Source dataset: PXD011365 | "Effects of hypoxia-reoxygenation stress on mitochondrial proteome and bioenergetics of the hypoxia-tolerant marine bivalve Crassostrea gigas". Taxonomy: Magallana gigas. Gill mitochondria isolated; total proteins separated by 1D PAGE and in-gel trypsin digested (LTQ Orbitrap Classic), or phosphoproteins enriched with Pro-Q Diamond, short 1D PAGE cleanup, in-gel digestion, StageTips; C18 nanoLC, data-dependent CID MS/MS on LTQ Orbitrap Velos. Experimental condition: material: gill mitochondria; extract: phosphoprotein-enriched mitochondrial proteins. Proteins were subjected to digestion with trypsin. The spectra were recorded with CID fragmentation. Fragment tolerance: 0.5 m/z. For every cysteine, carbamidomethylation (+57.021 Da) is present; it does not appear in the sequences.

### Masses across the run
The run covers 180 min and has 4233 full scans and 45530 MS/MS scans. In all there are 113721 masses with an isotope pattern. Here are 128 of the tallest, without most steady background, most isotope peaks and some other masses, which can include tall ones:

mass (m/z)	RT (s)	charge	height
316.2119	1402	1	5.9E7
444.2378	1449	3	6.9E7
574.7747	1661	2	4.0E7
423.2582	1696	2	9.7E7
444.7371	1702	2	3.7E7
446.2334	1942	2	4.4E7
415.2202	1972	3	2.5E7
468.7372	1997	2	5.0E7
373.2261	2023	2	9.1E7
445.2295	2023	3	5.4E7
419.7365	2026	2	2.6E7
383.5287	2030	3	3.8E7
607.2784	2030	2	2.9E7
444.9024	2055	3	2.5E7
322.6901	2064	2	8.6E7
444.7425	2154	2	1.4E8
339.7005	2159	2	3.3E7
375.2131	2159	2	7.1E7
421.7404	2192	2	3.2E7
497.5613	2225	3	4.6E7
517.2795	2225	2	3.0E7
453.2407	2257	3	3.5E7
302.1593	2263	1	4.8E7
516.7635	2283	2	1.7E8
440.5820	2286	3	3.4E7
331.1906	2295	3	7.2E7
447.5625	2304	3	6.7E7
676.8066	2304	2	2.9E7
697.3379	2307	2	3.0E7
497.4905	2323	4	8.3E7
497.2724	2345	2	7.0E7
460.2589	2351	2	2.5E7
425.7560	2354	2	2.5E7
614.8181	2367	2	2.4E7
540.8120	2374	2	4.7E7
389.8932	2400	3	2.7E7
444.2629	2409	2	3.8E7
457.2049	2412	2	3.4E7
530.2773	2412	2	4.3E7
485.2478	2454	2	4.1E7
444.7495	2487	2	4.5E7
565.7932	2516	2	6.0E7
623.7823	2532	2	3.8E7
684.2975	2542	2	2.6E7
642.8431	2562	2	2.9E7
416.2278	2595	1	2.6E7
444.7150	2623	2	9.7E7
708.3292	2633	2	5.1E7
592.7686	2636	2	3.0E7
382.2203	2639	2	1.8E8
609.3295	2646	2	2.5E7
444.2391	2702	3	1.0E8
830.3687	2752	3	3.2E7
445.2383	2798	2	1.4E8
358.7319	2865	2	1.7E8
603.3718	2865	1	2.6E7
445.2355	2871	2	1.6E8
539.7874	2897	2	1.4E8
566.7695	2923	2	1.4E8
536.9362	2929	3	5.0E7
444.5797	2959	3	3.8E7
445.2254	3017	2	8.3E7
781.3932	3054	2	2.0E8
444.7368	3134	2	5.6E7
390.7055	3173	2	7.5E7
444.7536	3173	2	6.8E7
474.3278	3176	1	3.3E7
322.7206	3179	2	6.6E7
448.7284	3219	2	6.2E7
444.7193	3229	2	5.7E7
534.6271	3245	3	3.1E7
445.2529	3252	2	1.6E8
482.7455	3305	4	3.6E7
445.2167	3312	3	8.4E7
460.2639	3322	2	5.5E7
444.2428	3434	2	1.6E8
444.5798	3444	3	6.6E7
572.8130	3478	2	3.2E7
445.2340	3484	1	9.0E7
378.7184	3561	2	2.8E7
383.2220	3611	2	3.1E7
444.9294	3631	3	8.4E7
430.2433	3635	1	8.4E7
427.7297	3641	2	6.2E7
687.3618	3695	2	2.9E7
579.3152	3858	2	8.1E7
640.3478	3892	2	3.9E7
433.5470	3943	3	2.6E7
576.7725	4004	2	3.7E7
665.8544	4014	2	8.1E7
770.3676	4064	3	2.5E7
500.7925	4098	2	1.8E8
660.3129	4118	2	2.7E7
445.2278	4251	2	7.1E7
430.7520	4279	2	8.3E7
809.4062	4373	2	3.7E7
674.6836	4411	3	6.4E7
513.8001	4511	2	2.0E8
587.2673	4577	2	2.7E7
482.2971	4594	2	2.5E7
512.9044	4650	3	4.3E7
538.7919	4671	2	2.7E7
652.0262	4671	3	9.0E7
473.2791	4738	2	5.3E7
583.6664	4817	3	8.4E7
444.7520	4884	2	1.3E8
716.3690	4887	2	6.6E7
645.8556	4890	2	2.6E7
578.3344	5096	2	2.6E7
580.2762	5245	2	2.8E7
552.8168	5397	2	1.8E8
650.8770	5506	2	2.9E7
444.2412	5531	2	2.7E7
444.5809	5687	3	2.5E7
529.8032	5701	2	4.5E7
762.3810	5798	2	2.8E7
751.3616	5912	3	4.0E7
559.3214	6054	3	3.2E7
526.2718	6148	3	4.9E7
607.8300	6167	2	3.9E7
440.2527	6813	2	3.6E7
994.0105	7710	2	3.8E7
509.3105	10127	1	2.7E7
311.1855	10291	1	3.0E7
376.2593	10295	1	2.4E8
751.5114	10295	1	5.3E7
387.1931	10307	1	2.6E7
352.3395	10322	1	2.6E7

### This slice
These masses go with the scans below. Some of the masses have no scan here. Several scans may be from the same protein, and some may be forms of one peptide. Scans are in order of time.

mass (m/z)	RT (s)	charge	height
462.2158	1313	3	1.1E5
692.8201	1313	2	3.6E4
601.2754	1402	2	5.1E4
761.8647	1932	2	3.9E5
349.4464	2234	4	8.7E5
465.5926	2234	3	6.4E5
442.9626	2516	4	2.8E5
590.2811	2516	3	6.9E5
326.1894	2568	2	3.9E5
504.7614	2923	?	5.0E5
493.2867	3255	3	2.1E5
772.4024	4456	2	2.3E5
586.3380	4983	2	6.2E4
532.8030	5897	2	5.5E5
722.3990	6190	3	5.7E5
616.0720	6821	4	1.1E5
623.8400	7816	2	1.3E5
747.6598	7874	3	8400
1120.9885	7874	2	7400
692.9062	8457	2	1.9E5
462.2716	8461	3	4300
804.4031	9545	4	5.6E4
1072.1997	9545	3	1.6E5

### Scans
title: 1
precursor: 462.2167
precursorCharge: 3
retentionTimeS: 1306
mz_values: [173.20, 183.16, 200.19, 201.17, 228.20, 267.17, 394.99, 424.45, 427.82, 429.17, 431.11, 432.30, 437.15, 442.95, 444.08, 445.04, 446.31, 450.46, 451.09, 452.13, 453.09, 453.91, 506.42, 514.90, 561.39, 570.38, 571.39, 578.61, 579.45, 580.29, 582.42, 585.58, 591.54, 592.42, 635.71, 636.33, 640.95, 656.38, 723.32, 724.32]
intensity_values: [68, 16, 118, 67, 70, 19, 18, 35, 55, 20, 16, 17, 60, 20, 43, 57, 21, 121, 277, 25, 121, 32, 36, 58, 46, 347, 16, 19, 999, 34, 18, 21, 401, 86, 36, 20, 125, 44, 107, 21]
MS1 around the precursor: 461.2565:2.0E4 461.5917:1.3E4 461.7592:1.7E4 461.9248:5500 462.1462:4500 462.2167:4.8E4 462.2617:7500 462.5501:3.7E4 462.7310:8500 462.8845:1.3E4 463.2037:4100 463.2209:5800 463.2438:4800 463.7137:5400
Proposed sequence: NIEEHASQDVDK, probability 90%
Annotation:
ion	m/z
y10++	579.45
y10-H2O++	570.38
y8++	450.46
a2	200.19
b2	228.20
y9++	514.90
y11++	635.71

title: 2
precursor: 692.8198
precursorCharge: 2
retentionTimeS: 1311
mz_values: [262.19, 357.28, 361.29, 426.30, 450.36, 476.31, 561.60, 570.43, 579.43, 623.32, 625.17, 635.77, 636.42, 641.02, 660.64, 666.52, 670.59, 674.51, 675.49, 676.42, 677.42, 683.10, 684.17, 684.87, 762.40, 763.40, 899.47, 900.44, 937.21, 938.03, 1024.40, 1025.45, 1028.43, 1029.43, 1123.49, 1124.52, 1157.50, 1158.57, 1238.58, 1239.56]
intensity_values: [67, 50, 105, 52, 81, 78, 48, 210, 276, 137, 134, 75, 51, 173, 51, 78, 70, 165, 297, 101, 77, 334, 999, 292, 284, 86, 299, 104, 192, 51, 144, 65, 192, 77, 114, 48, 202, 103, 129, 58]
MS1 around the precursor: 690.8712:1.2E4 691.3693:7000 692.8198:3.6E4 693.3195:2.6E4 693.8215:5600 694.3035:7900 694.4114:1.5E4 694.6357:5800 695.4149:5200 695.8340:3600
Same neutral mass as scan 1, at another charge and at about the same time. Shared peaks include that scan's y8++, y10++ and y11++.
Proposed sequence: NIEEHASQDVDK, probability 99%
Annotation:
ion	m/z
parent-H2O++	684.17
y8	899.47
y7	762.40
y10++	579.43
y10-H2O++	570.43
y10	1157.50
y9	1028.43
b9	1024.40
b5	623.32
b11	1238.58
b10	1123.49
y3	361.29
y8 13C	900.44
y10 13C	1158.57
y8++	450.36
y4	476.31
y9 13C	1029.43
y11++	635.77
y2	262.19
b9 13C	1025.45
b11 13C	1239.56
b3	357.28
b10 13C	1124.52

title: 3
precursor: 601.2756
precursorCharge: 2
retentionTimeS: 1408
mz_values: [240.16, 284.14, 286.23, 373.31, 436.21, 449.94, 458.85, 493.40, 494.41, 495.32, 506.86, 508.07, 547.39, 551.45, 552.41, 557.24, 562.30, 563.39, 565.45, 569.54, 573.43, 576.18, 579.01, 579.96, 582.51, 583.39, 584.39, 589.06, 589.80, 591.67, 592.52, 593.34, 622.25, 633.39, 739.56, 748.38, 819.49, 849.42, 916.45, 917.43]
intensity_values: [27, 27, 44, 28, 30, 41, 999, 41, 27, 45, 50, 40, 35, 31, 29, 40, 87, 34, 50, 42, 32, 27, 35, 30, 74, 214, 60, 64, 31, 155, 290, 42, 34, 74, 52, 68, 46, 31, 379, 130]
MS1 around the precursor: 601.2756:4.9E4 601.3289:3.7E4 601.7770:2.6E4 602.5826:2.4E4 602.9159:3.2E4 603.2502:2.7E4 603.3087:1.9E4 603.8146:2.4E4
Proposed sequence: EGVPADASQDGR, probability 99%
Annotation:
ion	m/z
y9++	458.85
y9	916.45
parent-H2O++	592.52
y9 13C	917.43
y5	562.30
y6	633.39
y7	748.38
y8	819.49
b3	286.23
y5 13C	563.39
b5-H2O	436.21

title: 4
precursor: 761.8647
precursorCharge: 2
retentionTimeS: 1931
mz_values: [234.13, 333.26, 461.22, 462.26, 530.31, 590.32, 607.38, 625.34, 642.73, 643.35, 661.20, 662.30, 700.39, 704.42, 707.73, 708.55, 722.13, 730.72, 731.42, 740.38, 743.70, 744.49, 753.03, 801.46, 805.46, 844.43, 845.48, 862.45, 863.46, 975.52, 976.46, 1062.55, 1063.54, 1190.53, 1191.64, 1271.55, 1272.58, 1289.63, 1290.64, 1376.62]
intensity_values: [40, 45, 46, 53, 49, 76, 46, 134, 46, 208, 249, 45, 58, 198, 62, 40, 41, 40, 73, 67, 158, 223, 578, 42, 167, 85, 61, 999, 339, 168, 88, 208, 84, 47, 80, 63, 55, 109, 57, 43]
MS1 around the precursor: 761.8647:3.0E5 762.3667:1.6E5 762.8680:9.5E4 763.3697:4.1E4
Proposed sequence: TTEESLGTNQEVSK, probability 99%
Annotation:
ion	m/z
y8	862.45
parent-H2O++	753.03
y8 13C	863.46
b6 or y12++	661.20
y10	1062.55
b6-H2O	643.35
y6	704.42
y9	975.52
y7	805.46
b12	1289.63
y9 13C	976.46
y8-H2O	844.43
y10 13C	1063.54
y11	1191.64
y5	590.32
b12-H2O	1271.55
b7-H2O	700.39
b12 13C	1290.64
y4	462.26
b5-H2O	530.31
b11	1190.53
b4	461.22
y3	333.26
b13	1376.62
b8-H2O	801.46
y2	234.13

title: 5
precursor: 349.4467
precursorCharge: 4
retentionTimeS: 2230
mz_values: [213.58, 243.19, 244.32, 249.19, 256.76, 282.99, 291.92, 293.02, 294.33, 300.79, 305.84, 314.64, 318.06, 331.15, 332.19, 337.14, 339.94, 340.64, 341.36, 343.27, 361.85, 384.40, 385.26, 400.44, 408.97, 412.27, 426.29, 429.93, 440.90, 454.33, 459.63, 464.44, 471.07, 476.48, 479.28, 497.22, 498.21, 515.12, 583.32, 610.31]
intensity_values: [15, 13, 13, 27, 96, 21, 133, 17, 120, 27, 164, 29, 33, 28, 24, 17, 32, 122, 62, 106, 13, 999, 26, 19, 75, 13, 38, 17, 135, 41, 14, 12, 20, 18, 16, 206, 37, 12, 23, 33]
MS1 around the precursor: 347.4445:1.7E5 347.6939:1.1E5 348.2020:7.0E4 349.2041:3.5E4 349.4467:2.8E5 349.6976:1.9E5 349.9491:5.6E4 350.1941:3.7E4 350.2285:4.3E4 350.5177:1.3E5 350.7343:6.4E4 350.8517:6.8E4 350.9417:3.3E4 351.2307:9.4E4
Proposed sequence: EKGEALAIEHGIK, probability 90%
Annotation:
ion	m/z
y7++	384.40
b5-H2O	497.22
b6-H2O++	305.84
y8++	440.90
y8+++	294.33
y7+++	256.76
y4	454.33
b4-H2O	426.29
b6-H2O	610.31
b6++	314.64
y5	583.32

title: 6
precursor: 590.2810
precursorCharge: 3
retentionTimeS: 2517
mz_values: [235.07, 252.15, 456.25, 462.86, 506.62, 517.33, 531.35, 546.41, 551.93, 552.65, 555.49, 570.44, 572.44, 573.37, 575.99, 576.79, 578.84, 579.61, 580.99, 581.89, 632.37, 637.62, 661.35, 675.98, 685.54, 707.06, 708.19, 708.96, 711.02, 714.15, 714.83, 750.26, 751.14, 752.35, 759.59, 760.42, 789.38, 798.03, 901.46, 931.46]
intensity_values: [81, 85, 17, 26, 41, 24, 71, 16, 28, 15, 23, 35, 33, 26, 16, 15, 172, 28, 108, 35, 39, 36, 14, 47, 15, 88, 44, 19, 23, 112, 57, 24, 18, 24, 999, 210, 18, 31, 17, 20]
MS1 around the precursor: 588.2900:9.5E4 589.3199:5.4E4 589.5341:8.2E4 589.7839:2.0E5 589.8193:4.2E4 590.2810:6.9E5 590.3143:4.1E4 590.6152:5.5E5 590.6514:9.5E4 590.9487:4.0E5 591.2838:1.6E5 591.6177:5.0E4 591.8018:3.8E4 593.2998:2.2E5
Proposed sequence: NHPVMETAEKDVQDR, probability 99%
Annotation:
ion	m/z
y13++	759.59
b2	252.15
b2-NH3	235.07
y9++	531.35
y5	632.37
b14++	798.03
y4	517.33
y12++	711.02

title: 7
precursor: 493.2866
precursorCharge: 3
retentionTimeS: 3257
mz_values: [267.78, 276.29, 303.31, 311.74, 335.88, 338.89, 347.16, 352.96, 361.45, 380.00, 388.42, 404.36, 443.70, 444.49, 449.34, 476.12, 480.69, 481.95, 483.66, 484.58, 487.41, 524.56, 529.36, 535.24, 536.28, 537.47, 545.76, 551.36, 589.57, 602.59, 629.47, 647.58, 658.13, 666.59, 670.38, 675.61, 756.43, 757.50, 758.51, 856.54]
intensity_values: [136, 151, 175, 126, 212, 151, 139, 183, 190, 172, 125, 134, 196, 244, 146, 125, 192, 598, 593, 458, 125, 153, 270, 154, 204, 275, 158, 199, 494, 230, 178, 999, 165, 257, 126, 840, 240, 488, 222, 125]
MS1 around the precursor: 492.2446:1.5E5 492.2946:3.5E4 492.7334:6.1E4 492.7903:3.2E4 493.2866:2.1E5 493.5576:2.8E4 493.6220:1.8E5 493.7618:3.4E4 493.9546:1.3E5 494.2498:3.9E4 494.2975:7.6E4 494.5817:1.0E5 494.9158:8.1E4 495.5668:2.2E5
Proposed sequence: KGDLHAVQQILQK, probability 99%
Annotation:
ion	m/z
y12++	675.61
y10++	589.57
y6	757.50
b12++ or y12-H2O++	666.59
b11++	602.59
y6 13C	758.51
b5	551.36
b7++	361.45
y5	629.47
b10++	545.76
b5++	276.29
b6++	311.74
y7	856.54
y3	388.42
parent-H2O+++	487.41

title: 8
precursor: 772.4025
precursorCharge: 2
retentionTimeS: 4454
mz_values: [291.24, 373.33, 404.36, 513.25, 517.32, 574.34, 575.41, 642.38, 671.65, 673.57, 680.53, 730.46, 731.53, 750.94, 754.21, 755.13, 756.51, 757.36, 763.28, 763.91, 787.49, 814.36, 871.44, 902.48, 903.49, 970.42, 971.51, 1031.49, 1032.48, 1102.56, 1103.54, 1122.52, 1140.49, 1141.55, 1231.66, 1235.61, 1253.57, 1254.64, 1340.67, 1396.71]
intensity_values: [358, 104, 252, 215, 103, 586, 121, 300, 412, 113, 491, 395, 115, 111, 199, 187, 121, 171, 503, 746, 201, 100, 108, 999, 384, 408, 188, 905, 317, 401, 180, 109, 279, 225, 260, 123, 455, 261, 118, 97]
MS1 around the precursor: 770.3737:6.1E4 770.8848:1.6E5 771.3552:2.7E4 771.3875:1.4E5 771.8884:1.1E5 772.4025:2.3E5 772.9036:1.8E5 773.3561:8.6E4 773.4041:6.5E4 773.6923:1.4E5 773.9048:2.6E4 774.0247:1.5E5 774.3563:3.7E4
Proposed sequence: ALQEAEN[Deamidated]GGVGLISGK, probability 99%
Annotation:
ion	m/z
y10	902.48
y11	1031.49
y6	574.34
parent-H2O++	763.28
y14++	680.53
b13	1253.57
b10	970.42
y12	1102.56
y8	730.46
y10 13C	903.49
y3	291.24
y11 13C	1032.48
b6	642.38
b12	1140.49
b13 13C	1254.64
y13	1231.66
y4	404.36
b12 13C	1141.55
b5	513.25
y9	787.49
b10 13C	971.51
y12 13C	1103.54
b7	757.36
b13-H2O	1235.61
y6 13C	575.41
b14	1340.67
y8 13C	731.53
y7	673.57
b12-H2O	1122.52
b9	871.44
y5	517.32
b8	814.36

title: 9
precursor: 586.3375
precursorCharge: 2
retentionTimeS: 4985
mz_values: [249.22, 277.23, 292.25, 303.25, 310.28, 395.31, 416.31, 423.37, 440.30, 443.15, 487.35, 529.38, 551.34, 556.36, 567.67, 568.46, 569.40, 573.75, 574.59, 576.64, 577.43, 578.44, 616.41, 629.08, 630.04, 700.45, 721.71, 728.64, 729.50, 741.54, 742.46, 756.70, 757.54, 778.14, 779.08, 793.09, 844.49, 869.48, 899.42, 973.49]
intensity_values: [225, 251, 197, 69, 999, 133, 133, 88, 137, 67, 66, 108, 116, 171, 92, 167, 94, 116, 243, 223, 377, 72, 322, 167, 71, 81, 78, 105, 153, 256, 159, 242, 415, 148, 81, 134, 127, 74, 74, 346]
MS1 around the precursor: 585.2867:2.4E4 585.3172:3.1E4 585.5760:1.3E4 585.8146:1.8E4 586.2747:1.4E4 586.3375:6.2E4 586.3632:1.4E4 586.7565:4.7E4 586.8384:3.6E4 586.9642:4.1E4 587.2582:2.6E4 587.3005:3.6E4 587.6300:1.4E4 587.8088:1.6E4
Proposed sequence: VVEDISLLQR, probability 99%
Annotation:
ion	m/z
b3-H2O	310.28
parent-H2O++	577.43
y8	973.49
y5	616.41
b5	556.36
y6	729.50
y3	416.31
y7	844.49
y4	529.38
b8	869.48
y2	303.25
b4	443.15
y8++	487.35

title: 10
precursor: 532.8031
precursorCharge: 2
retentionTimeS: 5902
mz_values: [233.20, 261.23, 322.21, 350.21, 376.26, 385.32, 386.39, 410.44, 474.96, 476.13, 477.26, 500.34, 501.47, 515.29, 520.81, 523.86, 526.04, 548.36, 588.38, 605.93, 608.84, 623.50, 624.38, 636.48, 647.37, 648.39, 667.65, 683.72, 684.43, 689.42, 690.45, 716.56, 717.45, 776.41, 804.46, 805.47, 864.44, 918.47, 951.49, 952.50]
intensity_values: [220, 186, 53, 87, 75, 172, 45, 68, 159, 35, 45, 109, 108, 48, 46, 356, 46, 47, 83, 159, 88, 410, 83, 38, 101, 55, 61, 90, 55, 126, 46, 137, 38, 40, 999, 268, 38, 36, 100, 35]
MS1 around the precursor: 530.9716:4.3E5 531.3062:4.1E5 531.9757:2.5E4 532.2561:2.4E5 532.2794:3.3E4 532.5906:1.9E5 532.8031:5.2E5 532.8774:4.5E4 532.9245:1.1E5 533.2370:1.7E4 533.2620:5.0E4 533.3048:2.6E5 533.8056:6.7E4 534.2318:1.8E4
Proposed sequence: IFDTSALGIK, probability 99%
Annotation:
ion	m/z
y8	804.46
parent-H2O++	523.86
b8	805.47
a2	233.20
b2	261.23
y7	689.42
y9	951.49
y6	588.38
b3	376.26
y7 13C	690.45
b4	477.26
b9	918.47
y9 13C	952.50

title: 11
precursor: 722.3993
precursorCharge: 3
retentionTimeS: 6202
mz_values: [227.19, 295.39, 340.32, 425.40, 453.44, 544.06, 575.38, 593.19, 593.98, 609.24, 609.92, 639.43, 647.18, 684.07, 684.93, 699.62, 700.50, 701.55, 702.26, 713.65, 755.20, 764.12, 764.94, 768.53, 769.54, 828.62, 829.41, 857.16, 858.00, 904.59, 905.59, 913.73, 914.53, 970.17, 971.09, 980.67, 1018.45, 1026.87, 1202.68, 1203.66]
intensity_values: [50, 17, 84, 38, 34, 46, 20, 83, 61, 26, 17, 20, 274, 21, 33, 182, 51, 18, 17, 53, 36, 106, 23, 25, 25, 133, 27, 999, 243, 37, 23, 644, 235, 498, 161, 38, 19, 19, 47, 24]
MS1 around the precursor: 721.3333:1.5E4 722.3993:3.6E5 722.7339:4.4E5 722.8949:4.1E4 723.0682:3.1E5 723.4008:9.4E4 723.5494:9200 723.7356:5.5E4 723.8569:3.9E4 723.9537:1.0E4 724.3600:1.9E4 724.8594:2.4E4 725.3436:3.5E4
Proposed sequence: ILIIGEEPDVPYERPPLSK, probability 99%
Annotation:
ion	m/z
y15++	857.16
y16++	913.73
y17++	970.17
y17+++	647.18
y12++	699.62
y14++	828.62
y13++	764.12
b3	340.32
y10++	593.19
b2	227.19
y9++	544.06
a4	425.40
b9	980.67
y16-H2O++	904.59
b4	453.44
y18+++	684.93
b7	768.53
b6	639.43

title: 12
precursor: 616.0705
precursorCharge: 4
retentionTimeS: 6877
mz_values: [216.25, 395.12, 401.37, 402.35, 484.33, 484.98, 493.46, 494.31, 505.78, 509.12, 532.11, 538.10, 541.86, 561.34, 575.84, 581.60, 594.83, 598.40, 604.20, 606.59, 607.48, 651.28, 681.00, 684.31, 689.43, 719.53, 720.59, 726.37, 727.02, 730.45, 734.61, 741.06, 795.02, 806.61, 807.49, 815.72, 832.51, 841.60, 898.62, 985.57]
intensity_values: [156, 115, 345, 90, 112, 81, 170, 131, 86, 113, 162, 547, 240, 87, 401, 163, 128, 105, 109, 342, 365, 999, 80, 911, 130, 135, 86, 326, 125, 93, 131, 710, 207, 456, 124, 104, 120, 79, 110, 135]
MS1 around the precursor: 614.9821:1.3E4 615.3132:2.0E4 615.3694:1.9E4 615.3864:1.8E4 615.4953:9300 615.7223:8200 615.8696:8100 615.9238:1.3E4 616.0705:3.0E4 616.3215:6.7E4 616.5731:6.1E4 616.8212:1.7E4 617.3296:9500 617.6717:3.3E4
Proposed sequence: none found

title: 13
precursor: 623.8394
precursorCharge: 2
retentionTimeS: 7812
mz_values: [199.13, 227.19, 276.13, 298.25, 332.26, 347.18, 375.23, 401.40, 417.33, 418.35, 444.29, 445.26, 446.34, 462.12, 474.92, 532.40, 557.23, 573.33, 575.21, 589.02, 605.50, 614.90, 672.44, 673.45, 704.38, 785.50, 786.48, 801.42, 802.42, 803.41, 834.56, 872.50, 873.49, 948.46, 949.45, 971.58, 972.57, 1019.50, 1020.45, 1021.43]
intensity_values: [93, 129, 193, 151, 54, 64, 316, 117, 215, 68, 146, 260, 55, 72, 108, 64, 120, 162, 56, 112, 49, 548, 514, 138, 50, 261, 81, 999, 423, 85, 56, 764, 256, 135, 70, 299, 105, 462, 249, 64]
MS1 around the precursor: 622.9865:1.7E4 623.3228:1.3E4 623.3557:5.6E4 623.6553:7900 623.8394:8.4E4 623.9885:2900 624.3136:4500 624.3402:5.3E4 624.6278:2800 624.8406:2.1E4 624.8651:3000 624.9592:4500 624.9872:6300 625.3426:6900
Proposed sequence: CDVSIVEALLK, probability 99%
Annotation:
ion	m/z
y8	872.50
parent-H2O++	614.90
y6	672.44
b3	375.23
y9	971.58
y7	785.50
y8 13C	873.49
b2	276.13
y5	573.33
y4	444.29
y6 13C	673.45
b5-H2O	557.23
y9 13C	972.57
y7 13C	786.48
b4	462.12
a3	347.18
b5	575.21

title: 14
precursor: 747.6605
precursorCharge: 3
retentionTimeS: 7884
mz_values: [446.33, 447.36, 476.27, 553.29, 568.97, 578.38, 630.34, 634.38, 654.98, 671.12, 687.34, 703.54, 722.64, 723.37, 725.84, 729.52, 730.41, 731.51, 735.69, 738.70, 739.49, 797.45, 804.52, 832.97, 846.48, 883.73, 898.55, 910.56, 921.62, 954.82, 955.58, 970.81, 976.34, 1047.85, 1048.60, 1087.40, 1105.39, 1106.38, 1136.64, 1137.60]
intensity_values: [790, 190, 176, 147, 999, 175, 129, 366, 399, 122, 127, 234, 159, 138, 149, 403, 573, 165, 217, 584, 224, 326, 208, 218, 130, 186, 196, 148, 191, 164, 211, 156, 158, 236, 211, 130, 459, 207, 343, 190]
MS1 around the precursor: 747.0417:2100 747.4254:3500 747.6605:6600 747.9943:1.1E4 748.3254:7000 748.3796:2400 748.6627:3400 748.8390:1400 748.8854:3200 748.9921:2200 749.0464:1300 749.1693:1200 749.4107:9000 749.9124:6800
Proposed sequence: LCSDPNCEEPEIYGMLWK, probability 90%
Annotation:
ion	m/z
y9++	568.97
y3	446.33
b9	1105.39
y5	634.38
y9	1136.64
y6	797.45
b17++	1047.85
b14++	832.97
b13++	804.52
b9 13C	1106.38
b15++	898.55
y3 13C	447.36
y9 13C	1137.60
y14++	883.73
b4	476.27
b16++	954.82
b8	976.34
y7	910.56
b9++	553.29
b9-H2O	1087.40
b6	687.34

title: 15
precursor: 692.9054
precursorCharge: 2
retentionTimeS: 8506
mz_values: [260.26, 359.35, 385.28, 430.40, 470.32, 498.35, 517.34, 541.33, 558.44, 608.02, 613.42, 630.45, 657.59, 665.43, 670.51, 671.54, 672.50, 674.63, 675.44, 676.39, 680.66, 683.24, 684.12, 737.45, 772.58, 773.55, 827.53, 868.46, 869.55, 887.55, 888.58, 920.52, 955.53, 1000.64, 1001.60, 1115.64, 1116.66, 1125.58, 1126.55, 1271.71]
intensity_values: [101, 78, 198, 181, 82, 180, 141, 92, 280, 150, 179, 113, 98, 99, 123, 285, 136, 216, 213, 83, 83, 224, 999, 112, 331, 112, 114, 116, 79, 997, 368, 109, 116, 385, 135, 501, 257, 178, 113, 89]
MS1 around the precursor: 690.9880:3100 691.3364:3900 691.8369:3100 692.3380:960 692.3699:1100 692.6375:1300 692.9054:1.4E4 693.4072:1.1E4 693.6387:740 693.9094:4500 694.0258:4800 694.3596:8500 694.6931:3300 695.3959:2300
Proposed sequence: IGVDLDTLQAVLK, probability 99%
Annotation:
ion	m/z
parent-H2O++	684.12
y8	887.55
y10	1115.64
y9	1000.64
y8 13C	888.58
y7	772.58
y6	671.54
y5	558.44
y10 13C	1116.66
b4	385.28
y4	430.40
b5	498.35
b6	613.42
b11	1125.58
y11++	608.02
y6 13C	672.50
y9 13C	1001.60
b9	955.53
b8	827.53
b11 13C	1126.55
y7 13C	773.55
y2	260.26
y5-NH3	541.33
y12	1271.71
a5	470.32
y3	359.35

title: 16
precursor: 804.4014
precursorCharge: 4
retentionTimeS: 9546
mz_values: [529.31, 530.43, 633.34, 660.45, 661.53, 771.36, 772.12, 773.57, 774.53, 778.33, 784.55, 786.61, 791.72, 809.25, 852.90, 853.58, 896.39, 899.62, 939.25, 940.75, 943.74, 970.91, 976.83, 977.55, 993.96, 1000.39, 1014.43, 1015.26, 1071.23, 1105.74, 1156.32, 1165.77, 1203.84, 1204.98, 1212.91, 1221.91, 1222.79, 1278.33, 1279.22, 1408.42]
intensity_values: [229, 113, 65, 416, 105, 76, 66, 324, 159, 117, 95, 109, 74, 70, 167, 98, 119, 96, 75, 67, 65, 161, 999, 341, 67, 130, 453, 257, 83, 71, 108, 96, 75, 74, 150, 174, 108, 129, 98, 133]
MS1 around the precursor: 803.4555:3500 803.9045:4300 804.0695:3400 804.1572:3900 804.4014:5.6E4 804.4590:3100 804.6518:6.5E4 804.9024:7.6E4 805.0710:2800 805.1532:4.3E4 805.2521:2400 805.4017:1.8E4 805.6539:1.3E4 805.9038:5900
Proposed sequence: AFDDAIAELDTLNEESYKDSTLIMQLLR, probability 90%
Annotation:
ion	m/z
y5	660.45
y6	773.57
y4	529.31
b22++	1221.91
y16++	970.91
y6 13C	774.53
b23++	1278.33
b21-H2O++	1156.32
y5 13C	661.53
y23+++	899.62
y13++	784.55
b19++	1071.23
b20-H2O++	1105.74
b17-H2O++	940.75
b6	633.34

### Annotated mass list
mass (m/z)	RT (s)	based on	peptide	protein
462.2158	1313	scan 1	NIEEHASQDVDK	Ras-related protein Rab-8A (A0A8W8P4D7)
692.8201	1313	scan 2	NIEEHASQDVDK	Ras-related protein Rab-8A (A0A8W8P4D7)
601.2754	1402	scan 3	EGVPADASQDGR	RING-type E3 ubiquitin transferase (A0A8W8KD57)
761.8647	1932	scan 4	TTEESLGTNQEVSK	Apoptosis-inducing factor 1, mitochondrial (K1QYF5)
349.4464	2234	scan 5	EKGEALAIEHGIK	Ras-related protein Rab-8A (A0A8W8P4D7)
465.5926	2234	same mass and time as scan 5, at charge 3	EKGEALAIEHGIK	Ras-related protein Rab-8A (A0A8W8P4D7)
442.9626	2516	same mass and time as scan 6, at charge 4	NHPVMETAEKDVQDR	Apoptosis-inducing factor 1, mitochondrial (K1QYF5)
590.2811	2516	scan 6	NHPVMETAEKDVQDR	Apoptosis-inducing factor 1, mitochondrial (K1QYF5)
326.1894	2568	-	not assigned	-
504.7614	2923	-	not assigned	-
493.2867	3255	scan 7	KGDLHAVQQILQK	RING-type E3 ubiquitin transferase (A0A8W8KD57)
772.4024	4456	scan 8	ALQEAEN[Deamidated]GGVGLISGK	Apoptosis-inducing factor 1, mitochondrial (K1QYF5)
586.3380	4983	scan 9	VVEDISLLQR	RING-type E3 ubiquitin transferase (A0A8W8KD57)
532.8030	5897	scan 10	IFDTSALGIK	RING-type E3 ubiquitin transferase (A0A8W8KD57)
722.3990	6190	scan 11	ILIIGEEPDVPYERPPLSK	Apoptosis-inducing factor 1, mitochondrial (K1QYF5)
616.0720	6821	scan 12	not assigned	-
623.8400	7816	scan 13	CDVSIVEALLK	RING-type E3 ubiquitin transferase (A0A8W8KD57)
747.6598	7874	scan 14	LCSDPNCEEPEIYGMLWK	RING-type E3 ubiquitin transferase (A0A8W8KD57)
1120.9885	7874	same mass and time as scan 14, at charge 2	LCSDPNCEEPEIYGMLWK	RING-type E3 ubiquitin transferase (A0A8W8KD57)
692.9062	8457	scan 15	IGVDLDTLQAVLK	RING-type E3 ubiquitin transferase (A0A8W8KD57)
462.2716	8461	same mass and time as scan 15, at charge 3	IGVDLDTLQAVLK	RING-type E3 ubiquitin transferase (A0A8W8KD57)
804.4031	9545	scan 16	AFDDAIAELDTLNEESYKDSTLIMQLLR	14-3-3 protein zeta (K1P9N7)
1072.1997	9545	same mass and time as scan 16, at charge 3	AFDDAIAELDTLNEESYKDSTLIMQLLR	14-3-3 protein zeta (K1P9N7)

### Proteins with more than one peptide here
- Scans 1, 2 and 5: 2 peptides of Ras-related protein Rab-8A (A0A8W8P4D7, Magallana gigas). These scans cover residues 149-160 and 178-190 of its 251 residues.
- Scans 3, 7, 9, 10, 13, 14 and 15: 7 peptides of RING-type E3 ubiquitin transferase (A0A8W8KD57, Magallana gigas). These scans cover residues 313-322, 479-488, 492-509, 660-671, 680-692, 908-918 and 1036-1048 of its 1263 residues.
- Scans 4, 6, 8 and 11: 4 peptides of Apoptosis-inducing factor 1, mitochondrial (CGI_10005410, K1QYF5, Magallana gigas). These scans cover residues 100-118, 154-169, 204-218 and 459-472 of its 543 residues.